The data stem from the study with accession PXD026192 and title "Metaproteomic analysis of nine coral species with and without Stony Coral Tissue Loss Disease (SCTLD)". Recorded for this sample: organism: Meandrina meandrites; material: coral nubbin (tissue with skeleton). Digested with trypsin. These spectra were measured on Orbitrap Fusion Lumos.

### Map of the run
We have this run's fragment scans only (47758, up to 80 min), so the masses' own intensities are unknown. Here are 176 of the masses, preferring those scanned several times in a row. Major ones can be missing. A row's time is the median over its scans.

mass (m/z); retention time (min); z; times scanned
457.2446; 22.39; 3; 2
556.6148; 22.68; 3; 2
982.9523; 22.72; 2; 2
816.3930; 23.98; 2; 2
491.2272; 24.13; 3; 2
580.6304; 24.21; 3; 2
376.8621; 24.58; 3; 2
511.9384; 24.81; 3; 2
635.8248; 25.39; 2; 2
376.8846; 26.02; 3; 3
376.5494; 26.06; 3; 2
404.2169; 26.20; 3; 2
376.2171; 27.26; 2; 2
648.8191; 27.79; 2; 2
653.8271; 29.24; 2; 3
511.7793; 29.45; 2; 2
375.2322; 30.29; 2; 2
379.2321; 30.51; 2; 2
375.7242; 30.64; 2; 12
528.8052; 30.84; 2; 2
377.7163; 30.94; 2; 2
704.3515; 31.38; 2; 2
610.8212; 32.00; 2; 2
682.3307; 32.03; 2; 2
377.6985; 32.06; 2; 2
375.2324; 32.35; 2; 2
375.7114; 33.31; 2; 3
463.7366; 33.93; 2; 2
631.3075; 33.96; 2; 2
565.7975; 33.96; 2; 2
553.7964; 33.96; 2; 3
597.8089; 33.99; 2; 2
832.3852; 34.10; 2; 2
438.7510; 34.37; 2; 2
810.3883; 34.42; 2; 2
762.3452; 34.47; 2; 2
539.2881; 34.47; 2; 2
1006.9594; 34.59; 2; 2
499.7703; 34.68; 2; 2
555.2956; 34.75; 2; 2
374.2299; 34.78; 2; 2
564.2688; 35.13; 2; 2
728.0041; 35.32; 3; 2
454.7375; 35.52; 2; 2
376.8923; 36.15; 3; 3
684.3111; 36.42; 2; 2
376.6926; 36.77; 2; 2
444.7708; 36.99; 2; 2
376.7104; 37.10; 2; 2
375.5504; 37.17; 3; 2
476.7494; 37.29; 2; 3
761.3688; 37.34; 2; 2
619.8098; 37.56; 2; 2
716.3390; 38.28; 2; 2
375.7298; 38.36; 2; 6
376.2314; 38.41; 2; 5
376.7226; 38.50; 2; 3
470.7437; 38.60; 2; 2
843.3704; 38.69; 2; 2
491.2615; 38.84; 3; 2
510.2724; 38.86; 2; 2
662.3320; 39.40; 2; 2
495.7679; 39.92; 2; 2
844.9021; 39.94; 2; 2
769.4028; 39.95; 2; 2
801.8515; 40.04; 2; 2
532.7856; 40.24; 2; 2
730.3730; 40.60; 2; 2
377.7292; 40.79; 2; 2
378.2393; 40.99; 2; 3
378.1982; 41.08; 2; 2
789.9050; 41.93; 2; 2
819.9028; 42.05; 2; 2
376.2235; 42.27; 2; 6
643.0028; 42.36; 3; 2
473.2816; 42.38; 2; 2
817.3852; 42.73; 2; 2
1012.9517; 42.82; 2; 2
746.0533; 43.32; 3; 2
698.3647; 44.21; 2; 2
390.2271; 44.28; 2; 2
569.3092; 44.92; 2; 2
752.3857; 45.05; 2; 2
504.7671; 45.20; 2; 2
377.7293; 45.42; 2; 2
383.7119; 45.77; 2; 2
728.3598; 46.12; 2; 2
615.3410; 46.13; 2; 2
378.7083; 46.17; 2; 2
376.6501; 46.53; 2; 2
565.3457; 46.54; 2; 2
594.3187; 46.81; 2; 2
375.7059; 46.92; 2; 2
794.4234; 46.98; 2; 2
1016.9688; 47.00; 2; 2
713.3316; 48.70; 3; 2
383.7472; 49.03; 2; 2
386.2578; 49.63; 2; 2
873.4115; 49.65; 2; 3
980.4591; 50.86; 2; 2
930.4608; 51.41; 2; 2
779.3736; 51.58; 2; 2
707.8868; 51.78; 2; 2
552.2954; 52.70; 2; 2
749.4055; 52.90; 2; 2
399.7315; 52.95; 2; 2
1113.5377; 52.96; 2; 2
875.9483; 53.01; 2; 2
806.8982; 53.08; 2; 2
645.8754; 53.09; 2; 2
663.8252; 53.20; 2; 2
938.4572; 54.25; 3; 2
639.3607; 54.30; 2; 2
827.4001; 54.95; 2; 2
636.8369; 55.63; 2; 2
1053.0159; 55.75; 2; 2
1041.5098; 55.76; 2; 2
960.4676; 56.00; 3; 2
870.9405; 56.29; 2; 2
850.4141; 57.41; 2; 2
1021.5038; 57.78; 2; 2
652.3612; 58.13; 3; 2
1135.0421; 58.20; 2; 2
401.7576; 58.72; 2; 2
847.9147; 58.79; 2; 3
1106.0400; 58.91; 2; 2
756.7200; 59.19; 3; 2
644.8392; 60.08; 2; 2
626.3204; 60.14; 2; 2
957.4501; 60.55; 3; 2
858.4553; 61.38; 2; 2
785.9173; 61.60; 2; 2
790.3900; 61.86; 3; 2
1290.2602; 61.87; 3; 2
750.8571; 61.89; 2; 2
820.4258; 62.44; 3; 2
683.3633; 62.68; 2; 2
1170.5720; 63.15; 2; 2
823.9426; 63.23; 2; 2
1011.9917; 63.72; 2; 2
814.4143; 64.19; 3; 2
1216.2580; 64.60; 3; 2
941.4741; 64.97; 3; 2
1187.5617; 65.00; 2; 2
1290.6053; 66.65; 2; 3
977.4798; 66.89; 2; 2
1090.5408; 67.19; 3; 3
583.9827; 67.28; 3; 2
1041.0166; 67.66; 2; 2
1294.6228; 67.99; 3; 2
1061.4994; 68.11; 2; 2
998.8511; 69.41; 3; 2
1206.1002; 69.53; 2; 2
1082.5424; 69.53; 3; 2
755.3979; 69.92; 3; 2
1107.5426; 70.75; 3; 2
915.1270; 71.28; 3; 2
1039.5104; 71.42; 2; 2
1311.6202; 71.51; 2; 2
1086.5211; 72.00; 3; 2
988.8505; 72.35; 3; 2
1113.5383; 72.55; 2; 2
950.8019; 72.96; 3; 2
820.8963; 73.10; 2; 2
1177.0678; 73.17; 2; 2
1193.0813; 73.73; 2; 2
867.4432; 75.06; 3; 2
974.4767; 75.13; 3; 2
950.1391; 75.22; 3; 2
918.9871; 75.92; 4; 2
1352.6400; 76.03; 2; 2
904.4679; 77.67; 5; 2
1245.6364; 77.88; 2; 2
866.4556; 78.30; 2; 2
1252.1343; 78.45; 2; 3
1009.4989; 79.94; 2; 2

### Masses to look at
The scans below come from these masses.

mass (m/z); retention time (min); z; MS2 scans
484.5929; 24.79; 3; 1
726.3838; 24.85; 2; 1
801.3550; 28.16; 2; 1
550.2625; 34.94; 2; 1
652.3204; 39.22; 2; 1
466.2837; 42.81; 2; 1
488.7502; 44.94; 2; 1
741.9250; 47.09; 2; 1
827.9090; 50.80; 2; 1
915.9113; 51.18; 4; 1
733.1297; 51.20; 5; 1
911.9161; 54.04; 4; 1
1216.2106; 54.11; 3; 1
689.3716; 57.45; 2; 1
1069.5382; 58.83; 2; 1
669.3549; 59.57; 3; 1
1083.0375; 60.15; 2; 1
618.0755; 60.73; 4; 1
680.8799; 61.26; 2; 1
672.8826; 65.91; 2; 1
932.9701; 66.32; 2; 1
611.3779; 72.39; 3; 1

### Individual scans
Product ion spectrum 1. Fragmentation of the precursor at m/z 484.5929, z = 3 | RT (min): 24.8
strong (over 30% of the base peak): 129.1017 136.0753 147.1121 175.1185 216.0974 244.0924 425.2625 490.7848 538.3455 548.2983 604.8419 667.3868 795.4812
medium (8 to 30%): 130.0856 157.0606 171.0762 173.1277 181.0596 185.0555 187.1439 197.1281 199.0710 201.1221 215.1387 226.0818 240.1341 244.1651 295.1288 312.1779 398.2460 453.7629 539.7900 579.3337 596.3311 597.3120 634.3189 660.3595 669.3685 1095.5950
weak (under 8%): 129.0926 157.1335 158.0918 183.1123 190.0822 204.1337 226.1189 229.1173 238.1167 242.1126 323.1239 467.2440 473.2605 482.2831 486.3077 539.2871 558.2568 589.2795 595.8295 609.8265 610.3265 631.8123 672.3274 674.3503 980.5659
First choice: NEIDGQKEILHR
Reliability: 99%
Close rivals: n/a
Peak labels: y1 = 175.1185 | y2 = 312.1779 | y3 = 425.2625 | y4 = 538.3455 | y5 = 667.3868 | y6 = 795.4812 | y6(2+) = 398.2460 | y8 = 980.5659 | y8(2+) = 490.7848 | y9 = 1095.5950 | y9(2+) = 548.2983 | y10(2+) = 604.8419 | y11(2+) = 669.3685 | b2 = 244.0924 | y1-17 = 158.0918 | y7-17(2+) = 453.7629 | y9-18(2+) = 539.2871 | y9-17(2+) = 539.7900 | y10-18(2+) = 595.8295 | y10-17(2+) = 596.3311 | y11-18(2+) = 660.3595 | b2-18 = 226.0818 | a2 = 216.0974 | int. ID-28 = 201.1221 | int. ID = 229.1173

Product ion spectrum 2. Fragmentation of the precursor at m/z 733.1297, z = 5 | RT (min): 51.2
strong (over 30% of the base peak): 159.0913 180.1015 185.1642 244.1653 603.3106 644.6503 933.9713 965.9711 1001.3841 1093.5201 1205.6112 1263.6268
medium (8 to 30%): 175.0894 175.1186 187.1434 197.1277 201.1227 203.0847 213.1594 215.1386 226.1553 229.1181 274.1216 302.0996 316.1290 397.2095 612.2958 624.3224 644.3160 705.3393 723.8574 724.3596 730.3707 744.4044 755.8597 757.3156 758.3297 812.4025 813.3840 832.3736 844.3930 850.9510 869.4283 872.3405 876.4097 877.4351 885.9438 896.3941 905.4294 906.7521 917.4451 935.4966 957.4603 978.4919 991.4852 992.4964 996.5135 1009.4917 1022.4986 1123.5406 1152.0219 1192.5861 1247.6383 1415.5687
First choice: KPDDWDDEIDGEWEPPM(ox)IDNPDYKGEWKPK as its M+1 isotope
Reliability: 90%
Close rivals: n/a
Peak labels: y2 = 244.1653 | y6 = 744.4044 | y10 = 1247.6383 | y10(2+) = 624.3224 | y15(2+) = 917.4451 | y16(2+) = 965.9711 | y16(3+) = 644.3160 | y18(2+) = 1123.5406 | b2 = 226.1553 | b6 = 757.3156 | b7 = 872.3405 | b8 = 1001.3841 | b12 = 1415.5687 | y16-64(2+) = 933.9713 | y16-17(2+) = 957.4603 | int. DGE = 302.0996 | imm(W) = 159.0913 | y16(3+) 13C = 644.6503

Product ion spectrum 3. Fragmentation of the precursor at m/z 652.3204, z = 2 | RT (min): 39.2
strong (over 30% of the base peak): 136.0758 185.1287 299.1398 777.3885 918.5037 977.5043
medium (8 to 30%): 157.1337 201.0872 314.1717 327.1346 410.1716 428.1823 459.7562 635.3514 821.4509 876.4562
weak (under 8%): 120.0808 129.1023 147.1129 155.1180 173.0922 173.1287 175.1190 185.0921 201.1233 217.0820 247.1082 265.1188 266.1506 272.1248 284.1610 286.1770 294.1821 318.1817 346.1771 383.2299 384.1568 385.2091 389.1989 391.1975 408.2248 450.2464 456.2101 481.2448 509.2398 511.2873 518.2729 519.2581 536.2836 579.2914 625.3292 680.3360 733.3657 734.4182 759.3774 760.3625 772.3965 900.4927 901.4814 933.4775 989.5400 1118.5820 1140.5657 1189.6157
First choice: not identified

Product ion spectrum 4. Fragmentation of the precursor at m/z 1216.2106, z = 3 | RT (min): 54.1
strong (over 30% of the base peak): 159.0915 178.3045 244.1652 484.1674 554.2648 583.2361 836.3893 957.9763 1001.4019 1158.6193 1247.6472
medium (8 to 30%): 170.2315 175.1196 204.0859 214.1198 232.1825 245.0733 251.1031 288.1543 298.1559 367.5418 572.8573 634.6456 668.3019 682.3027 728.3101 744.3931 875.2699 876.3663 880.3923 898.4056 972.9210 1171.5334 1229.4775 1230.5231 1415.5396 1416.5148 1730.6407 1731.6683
First choice: KPDDWDDEIDGEWEPPMIDNPDYKGEWKPK as its M+2 isotope
Reliability: 60%
Close rivals: n/a
Peak labels: y2 = 244.1652 | y6 = 744.3931 | y10 = 1247.6472 | y16(2+) = 957.9763 | b8 = 1001.4019 | b10 = 1229.4775 | b12 = 1415.5396 | y19-17(2+) = 1171.5334 | int. PPMID = 554.2648 | int. PPMIDN = 668.3019 | imm(W) = 159.0915

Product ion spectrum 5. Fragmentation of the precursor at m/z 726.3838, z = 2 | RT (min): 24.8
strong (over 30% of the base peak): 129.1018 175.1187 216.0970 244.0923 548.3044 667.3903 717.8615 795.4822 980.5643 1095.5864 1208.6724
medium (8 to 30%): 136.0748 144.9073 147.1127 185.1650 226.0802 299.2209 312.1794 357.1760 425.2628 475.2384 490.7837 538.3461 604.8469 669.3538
Same neutral mass as scan 1, at another charge and at about the same time. Recurring here: that scan's y5, y6, y8, y8(2+), y9, y9(2+), y10(2+) and y11(2+).
First choice: NEIDGQKEILHR
Reliability: 99%
Close rivals: n/a
Peak labels: y1 = 175.1187 | y2 = 312.1794 | y3 = 425.2628 | y4 = 538.3461 | y5 = 667.3903 | y6 = 795.4822 | y8 = 980.5643 | y8(2+) = 490.7837 | y9 = 1095.5864 | y9(2+) = 548.3044 | y10 = 1208.6724 | y10(2+) = 604.8469 | y11(2+) = 669.3538 | b2 = 244.0923 | b3 = 357.1760 | b2-18 = 226.0802 | a2 = 216.0970 | p-17(2+) = 717.8615

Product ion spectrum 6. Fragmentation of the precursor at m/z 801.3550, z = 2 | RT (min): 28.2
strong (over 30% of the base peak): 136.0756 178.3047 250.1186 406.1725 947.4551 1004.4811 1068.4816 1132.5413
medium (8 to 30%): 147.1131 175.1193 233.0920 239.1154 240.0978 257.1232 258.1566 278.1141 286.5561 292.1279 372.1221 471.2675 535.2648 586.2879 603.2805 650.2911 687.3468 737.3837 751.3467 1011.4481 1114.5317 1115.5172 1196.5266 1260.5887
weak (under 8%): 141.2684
First choice: NYQQGPYTDNVM(ox)R
Reliability: 99%
Close rivals: n/a
Peak labels: y1 = 175.1193 | y4 = 535.2648 | y5 = 650.2911 | y6 = 751.3467 | y8 = 1011.4481 | y9 = 1068.4816 | y10 = 1196.5266 | b2 = 278.1141 | b3 = 406.1725 | y2-64 = 258.1566 | y4-64 = 471.2675 | y6-64 = 687.3468 | y8-64 = 947.4551 | y9-64 = 1004.4811 | y10-64 = 1132.5413 | a2 = 250.1186 | int. QQ = 257.1232 | int. YQ = 292.1279 | imm(Y) = 136.0756

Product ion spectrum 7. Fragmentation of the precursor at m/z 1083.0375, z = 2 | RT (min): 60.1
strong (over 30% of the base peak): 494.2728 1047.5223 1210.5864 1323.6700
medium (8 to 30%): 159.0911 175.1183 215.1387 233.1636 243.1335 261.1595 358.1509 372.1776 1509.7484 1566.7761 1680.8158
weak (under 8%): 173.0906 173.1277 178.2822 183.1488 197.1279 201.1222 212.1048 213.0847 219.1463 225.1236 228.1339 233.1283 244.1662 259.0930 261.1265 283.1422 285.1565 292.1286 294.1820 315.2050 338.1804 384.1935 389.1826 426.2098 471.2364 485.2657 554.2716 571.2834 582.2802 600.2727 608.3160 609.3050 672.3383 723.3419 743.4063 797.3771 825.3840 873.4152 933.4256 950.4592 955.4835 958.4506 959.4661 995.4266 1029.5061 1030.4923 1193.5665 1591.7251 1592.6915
First choice: IEELNGWIYPNINN(deam)GVYR
Reliability: 90%
Close rivals: IEELNGWIYPNIN(deam)NGVYR [5%]
Peak labels (first sequence): y1 = 175.1183 | y2 = 338.1804 | y4 = 494.2728 | y5 = 609.3050 | y6 = 723.3419 | y8 = 950.4592 | y9 = 1047.5223 | y10 = 1210.5864 | y11 = 1323.6700 | y12 = 1509.7484 | y13 = 1566.7761 | y14 = 1680.8158 | b2 = 243.1335 | b3 = 372.1776 | b4 = 485.2657 | b8 = 955.4835 | y9-17 = 1030.4923 | y10-17 = 1193.5665 | b2-18 = 225.1236 | b5-17 = 582.2802 | b7-17 = 825.3840 | a2 = 215.1387 | int. PN = 212.1048 | int. LN = 228.1339 | int. EE = 259.0930 | int. LNG = 285.1565 | int. NGW = 358.1509 | int. LNGW = 471.2364 | imm(W) = 159.0911

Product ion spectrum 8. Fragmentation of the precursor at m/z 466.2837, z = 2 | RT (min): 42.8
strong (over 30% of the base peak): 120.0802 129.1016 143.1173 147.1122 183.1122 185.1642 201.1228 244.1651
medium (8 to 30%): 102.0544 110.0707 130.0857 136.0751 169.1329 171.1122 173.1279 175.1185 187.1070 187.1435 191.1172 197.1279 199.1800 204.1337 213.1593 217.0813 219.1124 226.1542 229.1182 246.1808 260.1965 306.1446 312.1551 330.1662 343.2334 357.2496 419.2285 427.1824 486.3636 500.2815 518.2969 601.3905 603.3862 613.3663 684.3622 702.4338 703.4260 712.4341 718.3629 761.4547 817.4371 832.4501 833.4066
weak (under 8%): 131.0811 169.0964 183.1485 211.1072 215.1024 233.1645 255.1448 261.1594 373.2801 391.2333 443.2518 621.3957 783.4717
First choice: GISAFIVPK
Reliability: 80%
Close rivals: n/a
Peak labels: y1 = 147.1122 | y2 = 244.1651 | y3 = 343.2334 | y5 = 603.3862 | y7 = 761.4547 | b2 = 171.1122 | y1-18 = 129.1016 | y1-17 = 130.0857 | y2-18 = 226.1542 | a2 = 143.1173 | int. SAF = 306.1446 | int. ISAF = 419.2285 | imm(F) = 120.0802

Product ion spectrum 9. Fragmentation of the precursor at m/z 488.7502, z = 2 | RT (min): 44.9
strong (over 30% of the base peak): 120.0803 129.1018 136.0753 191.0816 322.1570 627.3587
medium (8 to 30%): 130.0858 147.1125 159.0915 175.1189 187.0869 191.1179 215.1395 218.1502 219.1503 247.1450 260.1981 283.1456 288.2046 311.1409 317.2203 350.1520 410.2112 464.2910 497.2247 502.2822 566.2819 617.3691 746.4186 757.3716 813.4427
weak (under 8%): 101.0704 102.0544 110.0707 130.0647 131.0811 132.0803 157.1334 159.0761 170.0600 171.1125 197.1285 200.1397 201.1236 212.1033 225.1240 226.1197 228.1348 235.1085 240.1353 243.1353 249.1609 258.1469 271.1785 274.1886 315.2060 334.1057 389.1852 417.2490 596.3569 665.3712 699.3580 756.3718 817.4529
First choice: YWYFVAK
Reliability: 99%
Close rivals: n/a
Peak labels: y1 = 147.1125 | y2 = 218.1502 | y3 = 317.2203 | y4 = 464.2910 | y5 = 627.3587 | y6 = 813.4427 | b2 = 350.1520 | y1-18 = 129.1018 | y1-17 = 130.0858 | y2-18 = 200.1397 | y2-17 = 201.1236 | a2 = 322.1570 | int. VA = 171.1125 | int. FV-28 = 219.1503 | int. FV = 247.1450 | int. YF-28 = 283.1456 | int. YF = 311.1409 | int. YFV = 410.2112 | int. WYF = 497.2247 | imm(F) = 120.0803 | imm(Y) = 136.0753 | imm(W) = 159.0915

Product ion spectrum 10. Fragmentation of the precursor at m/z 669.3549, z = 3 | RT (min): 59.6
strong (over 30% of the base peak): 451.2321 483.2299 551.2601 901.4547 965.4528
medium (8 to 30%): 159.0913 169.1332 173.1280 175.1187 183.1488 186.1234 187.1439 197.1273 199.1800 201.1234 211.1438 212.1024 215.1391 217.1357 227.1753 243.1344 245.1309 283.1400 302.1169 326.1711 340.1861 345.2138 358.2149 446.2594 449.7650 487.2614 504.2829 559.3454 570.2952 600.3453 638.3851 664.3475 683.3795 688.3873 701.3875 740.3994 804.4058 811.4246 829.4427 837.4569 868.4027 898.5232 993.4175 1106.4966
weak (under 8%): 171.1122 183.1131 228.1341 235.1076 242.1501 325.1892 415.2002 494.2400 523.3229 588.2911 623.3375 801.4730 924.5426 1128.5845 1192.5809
First choice: IIMLETIAGVPGM(ox)IAGM(ox)TR
Reliability: 98%
Close rivals: n/a
Peak labels: y1 = 175.1187 | y3(2+) = 212.1024 | y5 = 551.2601 | y6 = 664.3475 | y8 = 868.4027 | y9 = 965.4528 | y9(2+) = 483.2299 | y12 = 1192.5809 | b2 = 227.1753 | b3 = 358.2149 | b5 = 600.3453 | b6 = 701.3875 | y5-64 = 487.2614 | y8-64 = 804.4058 | y9-64 = 901.4547 | y9-64(2+) = 451.2321 | y12-64 = 1128.5845 | b6-18 = 683.3795 | a2 = 199.1800 | int. AGV = 228.1341 | int. IAG = 242.1501 | int. PGM(ox) = 302.1169 | int. AGVP = 325.1892 | int. PGM(ox)I = 415.2002

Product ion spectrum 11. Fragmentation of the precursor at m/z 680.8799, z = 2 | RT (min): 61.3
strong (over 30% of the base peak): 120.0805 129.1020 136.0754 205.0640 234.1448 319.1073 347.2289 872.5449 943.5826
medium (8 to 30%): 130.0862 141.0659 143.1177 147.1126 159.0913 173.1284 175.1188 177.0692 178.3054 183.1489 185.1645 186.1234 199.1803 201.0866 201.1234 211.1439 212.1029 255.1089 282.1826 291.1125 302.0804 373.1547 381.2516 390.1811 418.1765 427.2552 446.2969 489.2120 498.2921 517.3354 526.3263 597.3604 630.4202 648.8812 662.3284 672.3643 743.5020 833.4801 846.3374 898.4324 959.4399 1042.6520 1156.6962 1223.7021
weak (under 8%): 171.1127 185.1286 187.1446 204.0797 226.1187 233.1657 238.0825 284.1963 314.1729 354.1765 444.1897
First choice: not identified

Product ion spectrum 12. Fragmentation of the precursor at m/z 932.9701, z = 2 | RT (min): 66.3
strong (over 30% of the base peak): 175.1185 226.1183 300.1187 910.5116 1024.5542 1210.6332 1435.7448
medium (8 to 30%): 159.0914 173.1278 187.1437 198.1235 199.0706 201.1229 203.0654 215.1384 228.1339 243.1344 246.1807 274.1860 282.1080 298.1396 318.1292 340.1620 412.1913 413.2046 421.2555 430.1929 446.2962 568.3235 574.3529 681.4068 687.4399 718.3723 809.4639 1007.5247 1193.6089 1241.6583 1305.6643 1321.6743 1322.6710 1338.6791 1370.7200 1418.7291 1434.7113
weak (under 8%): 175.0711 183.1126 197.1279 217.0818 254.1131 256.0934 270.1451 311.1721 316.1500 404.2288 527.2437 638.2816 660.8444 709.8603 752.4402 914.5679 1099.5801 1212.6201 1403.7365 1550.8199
First choice: DSLNPQWNTGALFFVR
Reliability: 99%
Close rivals: n/a
Peak labels: y1 = 175.1185 | y2 = 274.1860 | y3 = 421.2555 | y4 = 568.3235 | y5 = 681.4068 | y6 = 752.4402 | y7 = 809.4639 | y8 = 910.5116 | y9 = 1024.5542 | y10 = 1210.6332 | y11 = 1338.6791 | y12 = 1435.7448 | y12(2+) = 718.3723 | b2 = 203.0654 | b3 = 316.1500 | b4 = 430.1929 | b5 = 527.2437 | y3-17 = 404.2288 | y9-17 = 1007.5247 | y10-17 = 1193.6089 | y11-17 = 1321.6743 | y11-18(2+) = 660.8444 | y12-17 = 1418.7291 | y12-17(2+) = 709.8603 | b3-18 = 298.1396 | b6-17 = 638.2816 | a2 = 175.0711 | int. SL-28 = 173.1278 | int. SL-18 = 183.1126 | int. PQ-28 = 198.1235 | int. SL = 201.1229 | int. PQ = 226.1183 | int. LN = 228.1339 | int. NPQ = 340.1620 | imm(W) = 159.0914 | y11-17 13C = 1322.6710

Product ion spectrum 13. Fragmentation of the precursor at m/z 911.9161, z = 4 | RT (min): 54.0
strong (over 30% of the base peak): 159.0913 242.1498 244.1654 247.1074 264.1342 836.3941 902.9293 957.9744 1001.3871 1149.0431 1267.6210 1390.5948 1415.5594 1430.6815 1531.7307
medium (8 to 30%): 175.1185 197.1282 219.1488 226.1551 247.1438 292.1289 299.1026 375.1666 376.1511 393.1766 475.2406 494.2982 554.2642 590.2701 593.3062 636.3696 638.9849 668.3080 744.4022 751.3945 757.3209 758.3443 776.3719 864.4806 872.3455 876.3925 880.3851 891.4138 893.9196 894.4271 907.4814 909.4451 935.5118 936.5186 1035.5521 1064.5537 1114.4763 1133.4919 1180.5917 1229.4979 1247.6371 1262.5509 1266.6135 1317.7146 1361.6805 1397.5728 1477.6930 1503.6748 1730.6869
First choice: KPDDWDDEIDGEWEPPMIDNPDYKGEWKPK
Reliability: 90%
Close rivals: n/a
Peak labels: y2 = 244.1654 | y6 = 744.4022 | y8 = 1035.5521 | y10 = 1247.6371 | y11 = 1361.6805 | y15(2+) = 909.4451 | y16(2+) = 957.9744 | y16(3+) = 638.9849 | b2 = 226.1551 | b6 = 757.3209 | b7 = 872.3455 | b8 = 1001.3871 | b9 = 1114.4763 | b10 = 1229.4979 | b12 = 1415.5594 | b14 = 1730.6869 | b12-18 = 1397.5728 | int. PDY = 376.1511 | int. PPMID = 554.2642 | int. PPMIDN = 668.3080 | imm(W) = 159.0913

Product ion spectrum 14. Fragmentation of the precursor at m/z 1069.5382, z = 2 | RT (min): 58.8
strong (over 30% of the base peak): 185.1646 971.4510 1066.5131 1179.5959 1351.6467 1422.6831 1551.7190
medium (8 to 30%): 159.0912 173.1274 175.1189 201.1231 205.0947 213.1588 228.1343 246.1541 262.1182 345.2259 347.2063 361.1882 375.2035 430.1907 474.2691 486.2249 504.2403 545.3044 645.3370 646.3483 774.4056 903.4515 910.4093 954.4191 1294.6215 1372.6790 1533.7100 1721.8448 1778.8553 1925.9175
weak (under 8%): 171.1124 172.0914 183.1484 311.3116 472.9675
First choice: VIFGGLEAGDIYEQTAEVAR
Reliability: 99%
Close rivals: n/a
Peak labels: y1 = 175.1189 | y2 = 246.1541 | y3 = 345.2259 | y5 = 545.3044 | y6 = 646.3483 | y7 = 774.4056 | y8 = 903.4515 | y9 = 1066.5131 | y10 = 1179.5959 | y11 = 1294.6215 | y12 = 1351.6467 | y13 = 1422.6831 | y14 = 1551.7190 | y16 = 1721.8448 | y17 = 1778.8553 | y18 = 1925.9175 | b2 = 213.1588 | b5 = 474.2691 | y14-18 = 1533.7100 | a2 = 185.1646 | int. GL = 171.1124 | int. FG = 205.0947 | int. GGL = 228.1343 | int. FGG = 262.1182 | int. IFGG = 375.2035 | int. EQTA = 430.1907

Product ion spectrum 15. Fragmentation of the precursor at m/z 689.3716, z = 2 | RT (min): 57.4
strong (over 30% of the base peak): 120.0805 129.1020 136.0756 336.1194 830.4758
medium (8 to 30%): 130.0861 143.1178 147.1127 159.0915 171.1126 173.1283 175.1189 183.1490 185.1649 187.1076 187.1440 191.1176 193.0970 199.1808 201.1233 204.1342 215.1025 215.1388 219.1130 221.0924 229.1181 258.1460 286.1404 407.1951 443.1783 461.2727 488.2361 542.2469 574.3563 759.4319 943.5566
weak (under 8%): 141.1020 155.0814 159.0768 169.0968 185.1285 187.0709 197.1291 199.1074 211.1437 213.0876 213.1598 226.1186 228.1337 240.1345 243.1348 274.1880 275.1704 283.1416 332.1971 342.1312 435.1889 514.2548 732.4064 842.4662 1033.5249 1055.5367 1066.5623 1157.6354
First choice: GYDIVANAIGSLGK
Reliability: 70%
Close rivals: GYDVIANAIGSLGK [30%]
Peak labels (first sequence): y1 = 147.1127 | y2 = 204.1342 | y5 = 461.2727 | y6 = 574.3563 | y8 = 759.4319 | y9 = 830.4758 | b2 = 221.0924 | b3 = 336.1194 | y1-18 = 129.1020 | y1-17 = 130.0861 | y2-17 = 187.1076 | a2 = 193.0970 | int. IGS-18 = 240.1345 | int. IGS = 258.1460 | imm(Y) = 136.0756

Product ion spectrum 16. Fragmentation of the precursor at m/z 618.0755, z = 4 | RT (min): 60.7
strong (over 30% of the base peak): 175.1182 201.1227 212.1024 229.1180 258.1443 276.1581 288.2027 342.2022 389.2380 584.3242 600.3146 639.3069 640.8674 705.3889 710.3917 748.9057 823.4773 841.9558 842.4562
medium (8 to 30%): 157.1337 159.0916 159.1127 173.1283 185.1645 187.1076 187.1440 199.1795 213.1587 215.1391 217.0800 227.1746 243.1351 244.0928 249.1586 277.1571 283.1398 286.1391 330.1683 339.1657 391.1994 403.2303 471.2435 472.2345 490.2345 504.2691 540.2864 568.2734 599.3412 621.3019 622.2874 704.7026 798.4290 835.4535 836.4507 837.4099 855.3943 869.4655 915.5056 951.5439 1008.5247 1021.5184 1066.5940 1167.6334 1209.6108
First choice: SLKGEAITDGPGTLRIGAGVNGNDR as its M+1 isotope
Reliability: 30%
Close rivals: n/a
Peak labels: y1 = 175.1182 | b2 = 201.1227 | b5(2+) = 258.1443 | b15(2+) = 748.9057 | b13-18 = 1209.6108 | a2 = 173.1283

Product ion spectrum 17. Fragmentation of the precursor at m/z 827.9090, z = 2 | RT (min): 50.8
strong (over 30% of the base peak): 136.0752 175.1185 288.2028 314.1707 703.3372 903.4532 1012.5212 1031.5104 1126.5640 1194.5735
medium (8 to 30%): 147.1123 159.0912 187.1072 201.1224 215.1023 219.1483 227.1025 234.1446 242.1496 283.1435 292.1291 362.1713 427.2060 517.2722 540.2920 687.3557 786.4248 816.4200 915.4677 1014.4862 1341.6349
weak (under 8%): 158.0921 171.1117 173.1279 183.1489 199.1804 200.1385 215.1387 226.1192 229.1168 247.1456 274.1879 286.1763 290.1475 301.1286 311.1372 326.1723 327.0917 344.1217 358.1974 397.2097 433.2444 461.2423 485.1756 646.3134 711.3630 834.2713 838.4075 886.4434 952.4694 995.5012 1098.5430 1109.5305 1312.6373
First choice: IEAFYQSLGENDLR
Reliability: 99%
Close rivals: n/a
Peak labels: y1 = 175.1185 | y2 = 288.2028 | y4 = 517.2722 | y5 = 646.3134 | y6 = 703.3372 | y7 = 816.4200 | y8 = 903.4532 | y9 = 1031.5104 | y10 = 1194.5735 | y11 = 1341.6349 | b3 = 314.1707 | b4 = 461.2423 | b8 = 952.4694 | y1-17 = 158.0921 | y9-17 = 1014.4862 | a2 = 215.1387 | a3 = 286.1763 | a4 = 433.2444 | int. LG = 171.1117 | int. SL-28 = 173.1279 | int. SL = 201.1224 | int. DL = 229.1168 | int. FY-28 = 283.1435 | int. YQ = 292.1291 | int. FY = 311.1372 | imm(Y) = 136.0752

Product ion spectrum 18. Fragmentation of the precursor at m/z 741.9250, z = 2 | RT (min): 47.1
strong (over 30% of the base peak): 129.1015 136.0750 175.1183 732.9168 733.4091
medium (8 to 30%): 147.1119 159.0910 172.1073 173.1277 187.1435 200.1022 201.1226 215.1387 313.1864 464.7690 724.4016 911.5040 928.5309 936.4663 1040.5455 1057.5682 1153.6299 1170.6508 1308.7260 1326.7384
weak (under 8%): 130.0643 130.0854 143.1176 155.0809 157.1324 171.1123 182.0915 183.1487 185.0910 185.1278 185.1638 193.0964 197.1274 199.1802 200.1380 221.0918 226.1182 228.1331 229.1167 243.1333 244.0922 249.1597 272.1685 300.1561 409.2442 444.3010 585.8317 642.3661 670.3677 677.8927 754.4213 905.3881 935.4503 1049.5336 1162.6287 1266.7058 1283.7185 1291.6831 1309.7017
First choice: QAILEGLANELRR
Reliability: 99%
Close rivals: n/a
Peak labels: y1 = 175.1183 | y3 = 444.3010 | y8 = 928.5309 | y8(2+) = 464.7690 | y9 = 1057.5682 | y10 = 1170.6508 | y10(2+) = 585.8317 | y11 = 1283.7185 | y11(2+) = 642.3661 | y12(2+) = 677.8927 | b2 = 200.1022 | b3 = 313.1864 | b12 = 1308.7260 | y5-17 = 670.3677 | y8-17 = 911.5040 | y9-17 = 1040.5455 | y10-17 = 1153.6299 | y11-17 = 1266.7058 | b2-18 = 182.0915 | b4-17 = 409.2442 | b12-17 = 1291.6831 | a2 = 172.1073 | p-18(2+) = 732.9168 | p-17(2+) = 733.4091 | int. GL-28 = 143.1176 | int. AI-28 = 157.1324 | int. GL = 171.1123 | int. AI = 185.1278 | int. LE-28 = 215.1387 | int. LE = 243.1333 | int. NE = 244.0922 | int. LEG = 300.1561

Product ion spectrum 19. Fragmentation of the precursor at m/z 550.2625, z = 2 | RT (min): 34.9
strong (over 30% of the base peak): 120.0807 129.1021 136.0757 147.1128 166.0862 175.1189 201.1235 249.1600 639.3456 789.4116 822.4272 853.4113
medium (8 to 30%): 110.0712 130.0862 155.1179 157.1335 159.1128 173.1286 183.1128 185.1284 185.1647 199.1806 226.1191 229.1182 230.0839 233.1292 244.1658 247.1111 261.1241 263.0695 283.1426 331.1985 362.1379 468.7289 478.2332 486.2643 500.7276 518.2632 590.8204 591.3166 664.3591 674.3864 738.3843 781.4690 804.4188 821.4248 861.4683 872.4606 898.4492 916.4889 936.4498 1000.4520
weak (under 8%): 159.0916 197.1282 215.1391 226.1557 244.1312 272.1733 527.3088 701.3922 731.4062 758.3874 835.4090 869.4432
First choice: VM(ox)DFLM(ox)SPK
Reliability: 99%
Close rivals: n/a
Peak labels: y1 = 147.1128 | y2 = 244.1658 | y3 = 331.1985 | y4 = 478.2332 | y5 = 591.3166 | y6 = 738.3843 | y7 = 853.4113 | y8 = 1000.4520 | y8(2+) = 500.7276 | b2 = 247.1111 | b3 = 362.1379 | y1-18 = 129.1021 | y1-17 = 130.0862 | y2-18 = 226.1557 | y6-64 = 674.3864 | y7-64 = 789.4116 | y7-18 = 835.4090 | y8-64 = 936.4498 | y8-64(2+) = 468.7289 | b2-64 = 183.1128 | p-64(2+) = 518.2632 | imm(F) = 120.0807

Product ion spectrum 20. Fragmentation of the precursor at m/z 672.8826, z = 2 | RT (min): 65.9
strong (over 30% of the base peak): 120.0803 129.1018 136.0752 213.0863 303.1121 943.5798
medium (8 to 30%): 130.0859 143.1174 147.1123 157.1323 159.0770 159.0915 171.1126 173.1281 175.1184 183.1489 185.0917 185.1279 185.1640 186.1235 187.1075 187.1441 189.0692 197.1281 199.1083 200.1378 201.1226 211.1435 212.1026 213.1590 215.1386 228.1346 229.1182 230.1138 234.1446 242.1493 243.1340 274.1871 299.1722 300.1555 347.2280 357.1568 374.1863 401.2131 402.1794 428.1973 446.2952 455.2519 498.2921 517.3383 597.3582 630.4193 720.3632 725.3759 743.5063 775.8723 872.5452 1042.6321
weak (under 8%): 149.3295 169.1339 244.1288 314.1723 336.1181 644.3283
First choice: unassigned

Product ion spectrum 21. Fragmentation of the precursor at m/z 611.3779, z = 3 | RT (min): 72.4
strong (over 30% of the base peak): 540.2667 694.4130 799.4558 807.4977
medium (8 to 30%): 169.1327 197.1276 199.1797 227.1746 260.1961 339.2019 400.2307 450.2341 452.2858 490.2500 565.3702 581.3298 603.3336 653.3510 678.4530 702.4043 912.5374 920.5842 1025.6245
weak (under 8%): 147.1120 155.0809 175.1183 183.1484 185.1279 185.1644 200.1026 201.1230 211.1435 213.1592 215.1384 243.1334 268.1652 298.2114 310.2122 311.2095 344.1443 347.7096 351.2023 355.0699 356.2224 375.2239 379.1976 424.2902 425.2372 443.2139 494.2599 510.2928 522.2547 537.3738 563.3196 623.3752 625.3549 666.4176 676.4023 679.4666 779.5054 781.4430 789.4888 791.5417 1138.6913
First choice: ILEPGLAILLPVIDDIK
Reliability: 99%
Close rivals: n/a
Peak labels: y1 = 147.1120 | y2 = 260.1961 | y3 = 375.2239 | y4 = 490.2500 | y5 = 603.3336 | y6 = 702.4043 | y7 = 799.4558 | y7(2+) = 400.2307 | y8 = 912.5374 | y9 = 1025.6245 | b2 = 227.1746 | b3 = 356.2224 | b5 = 510.2928 | b6 = 623.3752 | b7 = 694.4130 | b8 = 807.4977 | b9 = 920.5842 | y7-18 = 781.4430 | b7-18 = 676.4023 | b8-18 = 789.4888 | a2 = 199.1797 | a7 = 666.4176 | a8 = 779.5054 | int. PG = 155.0809 | int. PV-28 = 169.1327 | int. LP-28 = 183.1484 | int. LA = 185.1279 | int. VI-28 = 185.1644 | int. PV = 197.1276 | int. LP = 211.1435 | int. VI = 213.1592 | int. LE-28 = 215.1384 | int. LE = 243.1334 | int. PGL = 268.1652 | int. LAI = 298.2114 | int. LPV = 310.2122 | int. PGLA = 339.2019 | int. IDD = 344.1443 | int. PVID = 425.2372 | int. VIDD = 443.2139 | int. PGLAI = 452.2858 | int. PVIDD = 540.2667 | int. PGLAIL = 565.3702 | int. PVIDDI = 653.3510

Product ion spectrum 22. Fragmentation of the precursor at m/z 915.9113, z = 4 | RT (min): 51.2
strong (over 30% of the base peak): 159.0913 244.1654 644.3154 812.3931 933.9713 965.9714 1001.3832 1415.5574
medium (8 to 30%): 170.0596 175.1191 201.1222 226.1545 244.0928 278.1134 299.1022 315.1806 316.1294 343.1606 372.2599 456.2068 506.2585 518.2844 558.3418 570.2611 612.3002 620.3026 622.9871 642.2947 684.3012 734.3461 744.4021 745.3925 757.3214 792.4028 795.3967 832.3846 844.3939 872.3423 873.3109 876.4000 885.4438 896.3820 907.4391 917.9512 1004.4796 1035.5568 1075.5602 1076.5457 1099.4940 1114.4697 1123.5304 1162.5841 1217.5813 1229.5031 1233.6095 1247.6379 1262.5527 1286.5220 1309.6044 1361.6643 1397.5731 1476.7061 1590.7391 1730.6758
Relative to scan 13, this peptide measures about 15.98 Da heavier. The peaks in common include scan 13's b9, b10, b12, b14, y2, y6, y8 and y10. Moved by the same mass, divided by the ion's charge: scan 13's y16(2+) to 965.9714, y16(3+) to 644.3154.
First choice: KPDDWDDEIDGEWEPPM(ox)IDNPDYKGEWKPK
Reliability: 99%
Close rivals: n/a
Peak labels: y2 = 244.1654 | y3 = 372.2599 | y4 = 558.3418 | y6 = 744.4021 | y8 = 1035.5568 | y8(2+) = 518.2844 | y10 = 1247.6379 | y12 = 1476.7061 | y13(2+) = 795.3967 | y16(2+) = 965.9714 | y16(3+) = 644.3154 | y18(2+) = 1123.5304 | b2 = 226.1545 | b4 = 456.2068 | b5 = 642.2947 | b6 = 757.3214 | b7 = 872.3423 | b8 = 1001.3832 | b9 = 1114.4697 | b10 = 1229.5031 | b11 = 1286.5220 | b12 = 1415.5574 | b14 = 1730.6758 | y16-64(2+) = 933.9713 | int. WK = 315.1806 | int. EW = 316.1294 | int. IDN = 343.1606 | int. PPM(ox)ID = 570.2611 | int. PPM(ox)IDN = 684.3012 | imm(W) = 159.0913

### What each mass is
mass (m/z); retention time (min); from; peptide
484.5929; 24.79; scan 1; NEIDGQKEILHR
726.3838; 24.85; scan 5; NEIDGQKEILHR
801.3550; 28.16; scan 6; NYQQGPYTDNVM(ox)R
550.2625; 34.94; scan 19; VM(ox)DFLM(ox)SPK
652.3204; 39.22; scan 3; unassigned
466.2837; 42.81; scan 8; GISAFIVPK (uncertain)
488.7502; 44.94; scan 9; YWYFVAK
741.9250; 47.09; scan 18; QAILEGLANELRR
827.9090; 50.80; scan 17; IEAFYQSLGENDLR
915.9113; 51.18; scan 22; KPDDWDDEIDGEWEPPM(ox)IDNPDYKGEWKPK
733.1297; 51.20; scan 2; KPDDWDDEIDGEWEPPM(ox)IDNPDYKGEWKPK as its M+1 isotope
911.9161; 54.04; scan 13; KPDDWDDEIDGEWEPPMIDNPDYKGEWKPK
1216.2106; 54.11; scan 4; KPDDWDDEIDGEWEPPMIDNPDYKGEWKPK as its M+2 isotope (uncertain)
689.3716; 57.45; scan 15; GYDIVANAIGSLGK (uncertain)
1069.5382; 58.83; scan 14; VIFGGLEAGDIYEQTAEVAR
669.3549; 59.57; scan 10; IIMLETIAGVPGM(ox)IAGM(ox)TR
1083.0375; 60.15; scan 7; IEELNGWIYPNINN(deam)GVYR (site uncertain)
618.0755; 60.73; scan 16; SLKGEAITDGPGTLRIGAGVNGNDR as its M+1 isotope (only a guess)
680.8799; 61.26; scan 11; unassigned
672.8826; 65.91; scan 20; unassigned
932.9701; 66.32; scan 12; DSLNPQWNTGALFFVR
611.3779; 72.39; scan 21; ILEPGLAILLPVIDDIK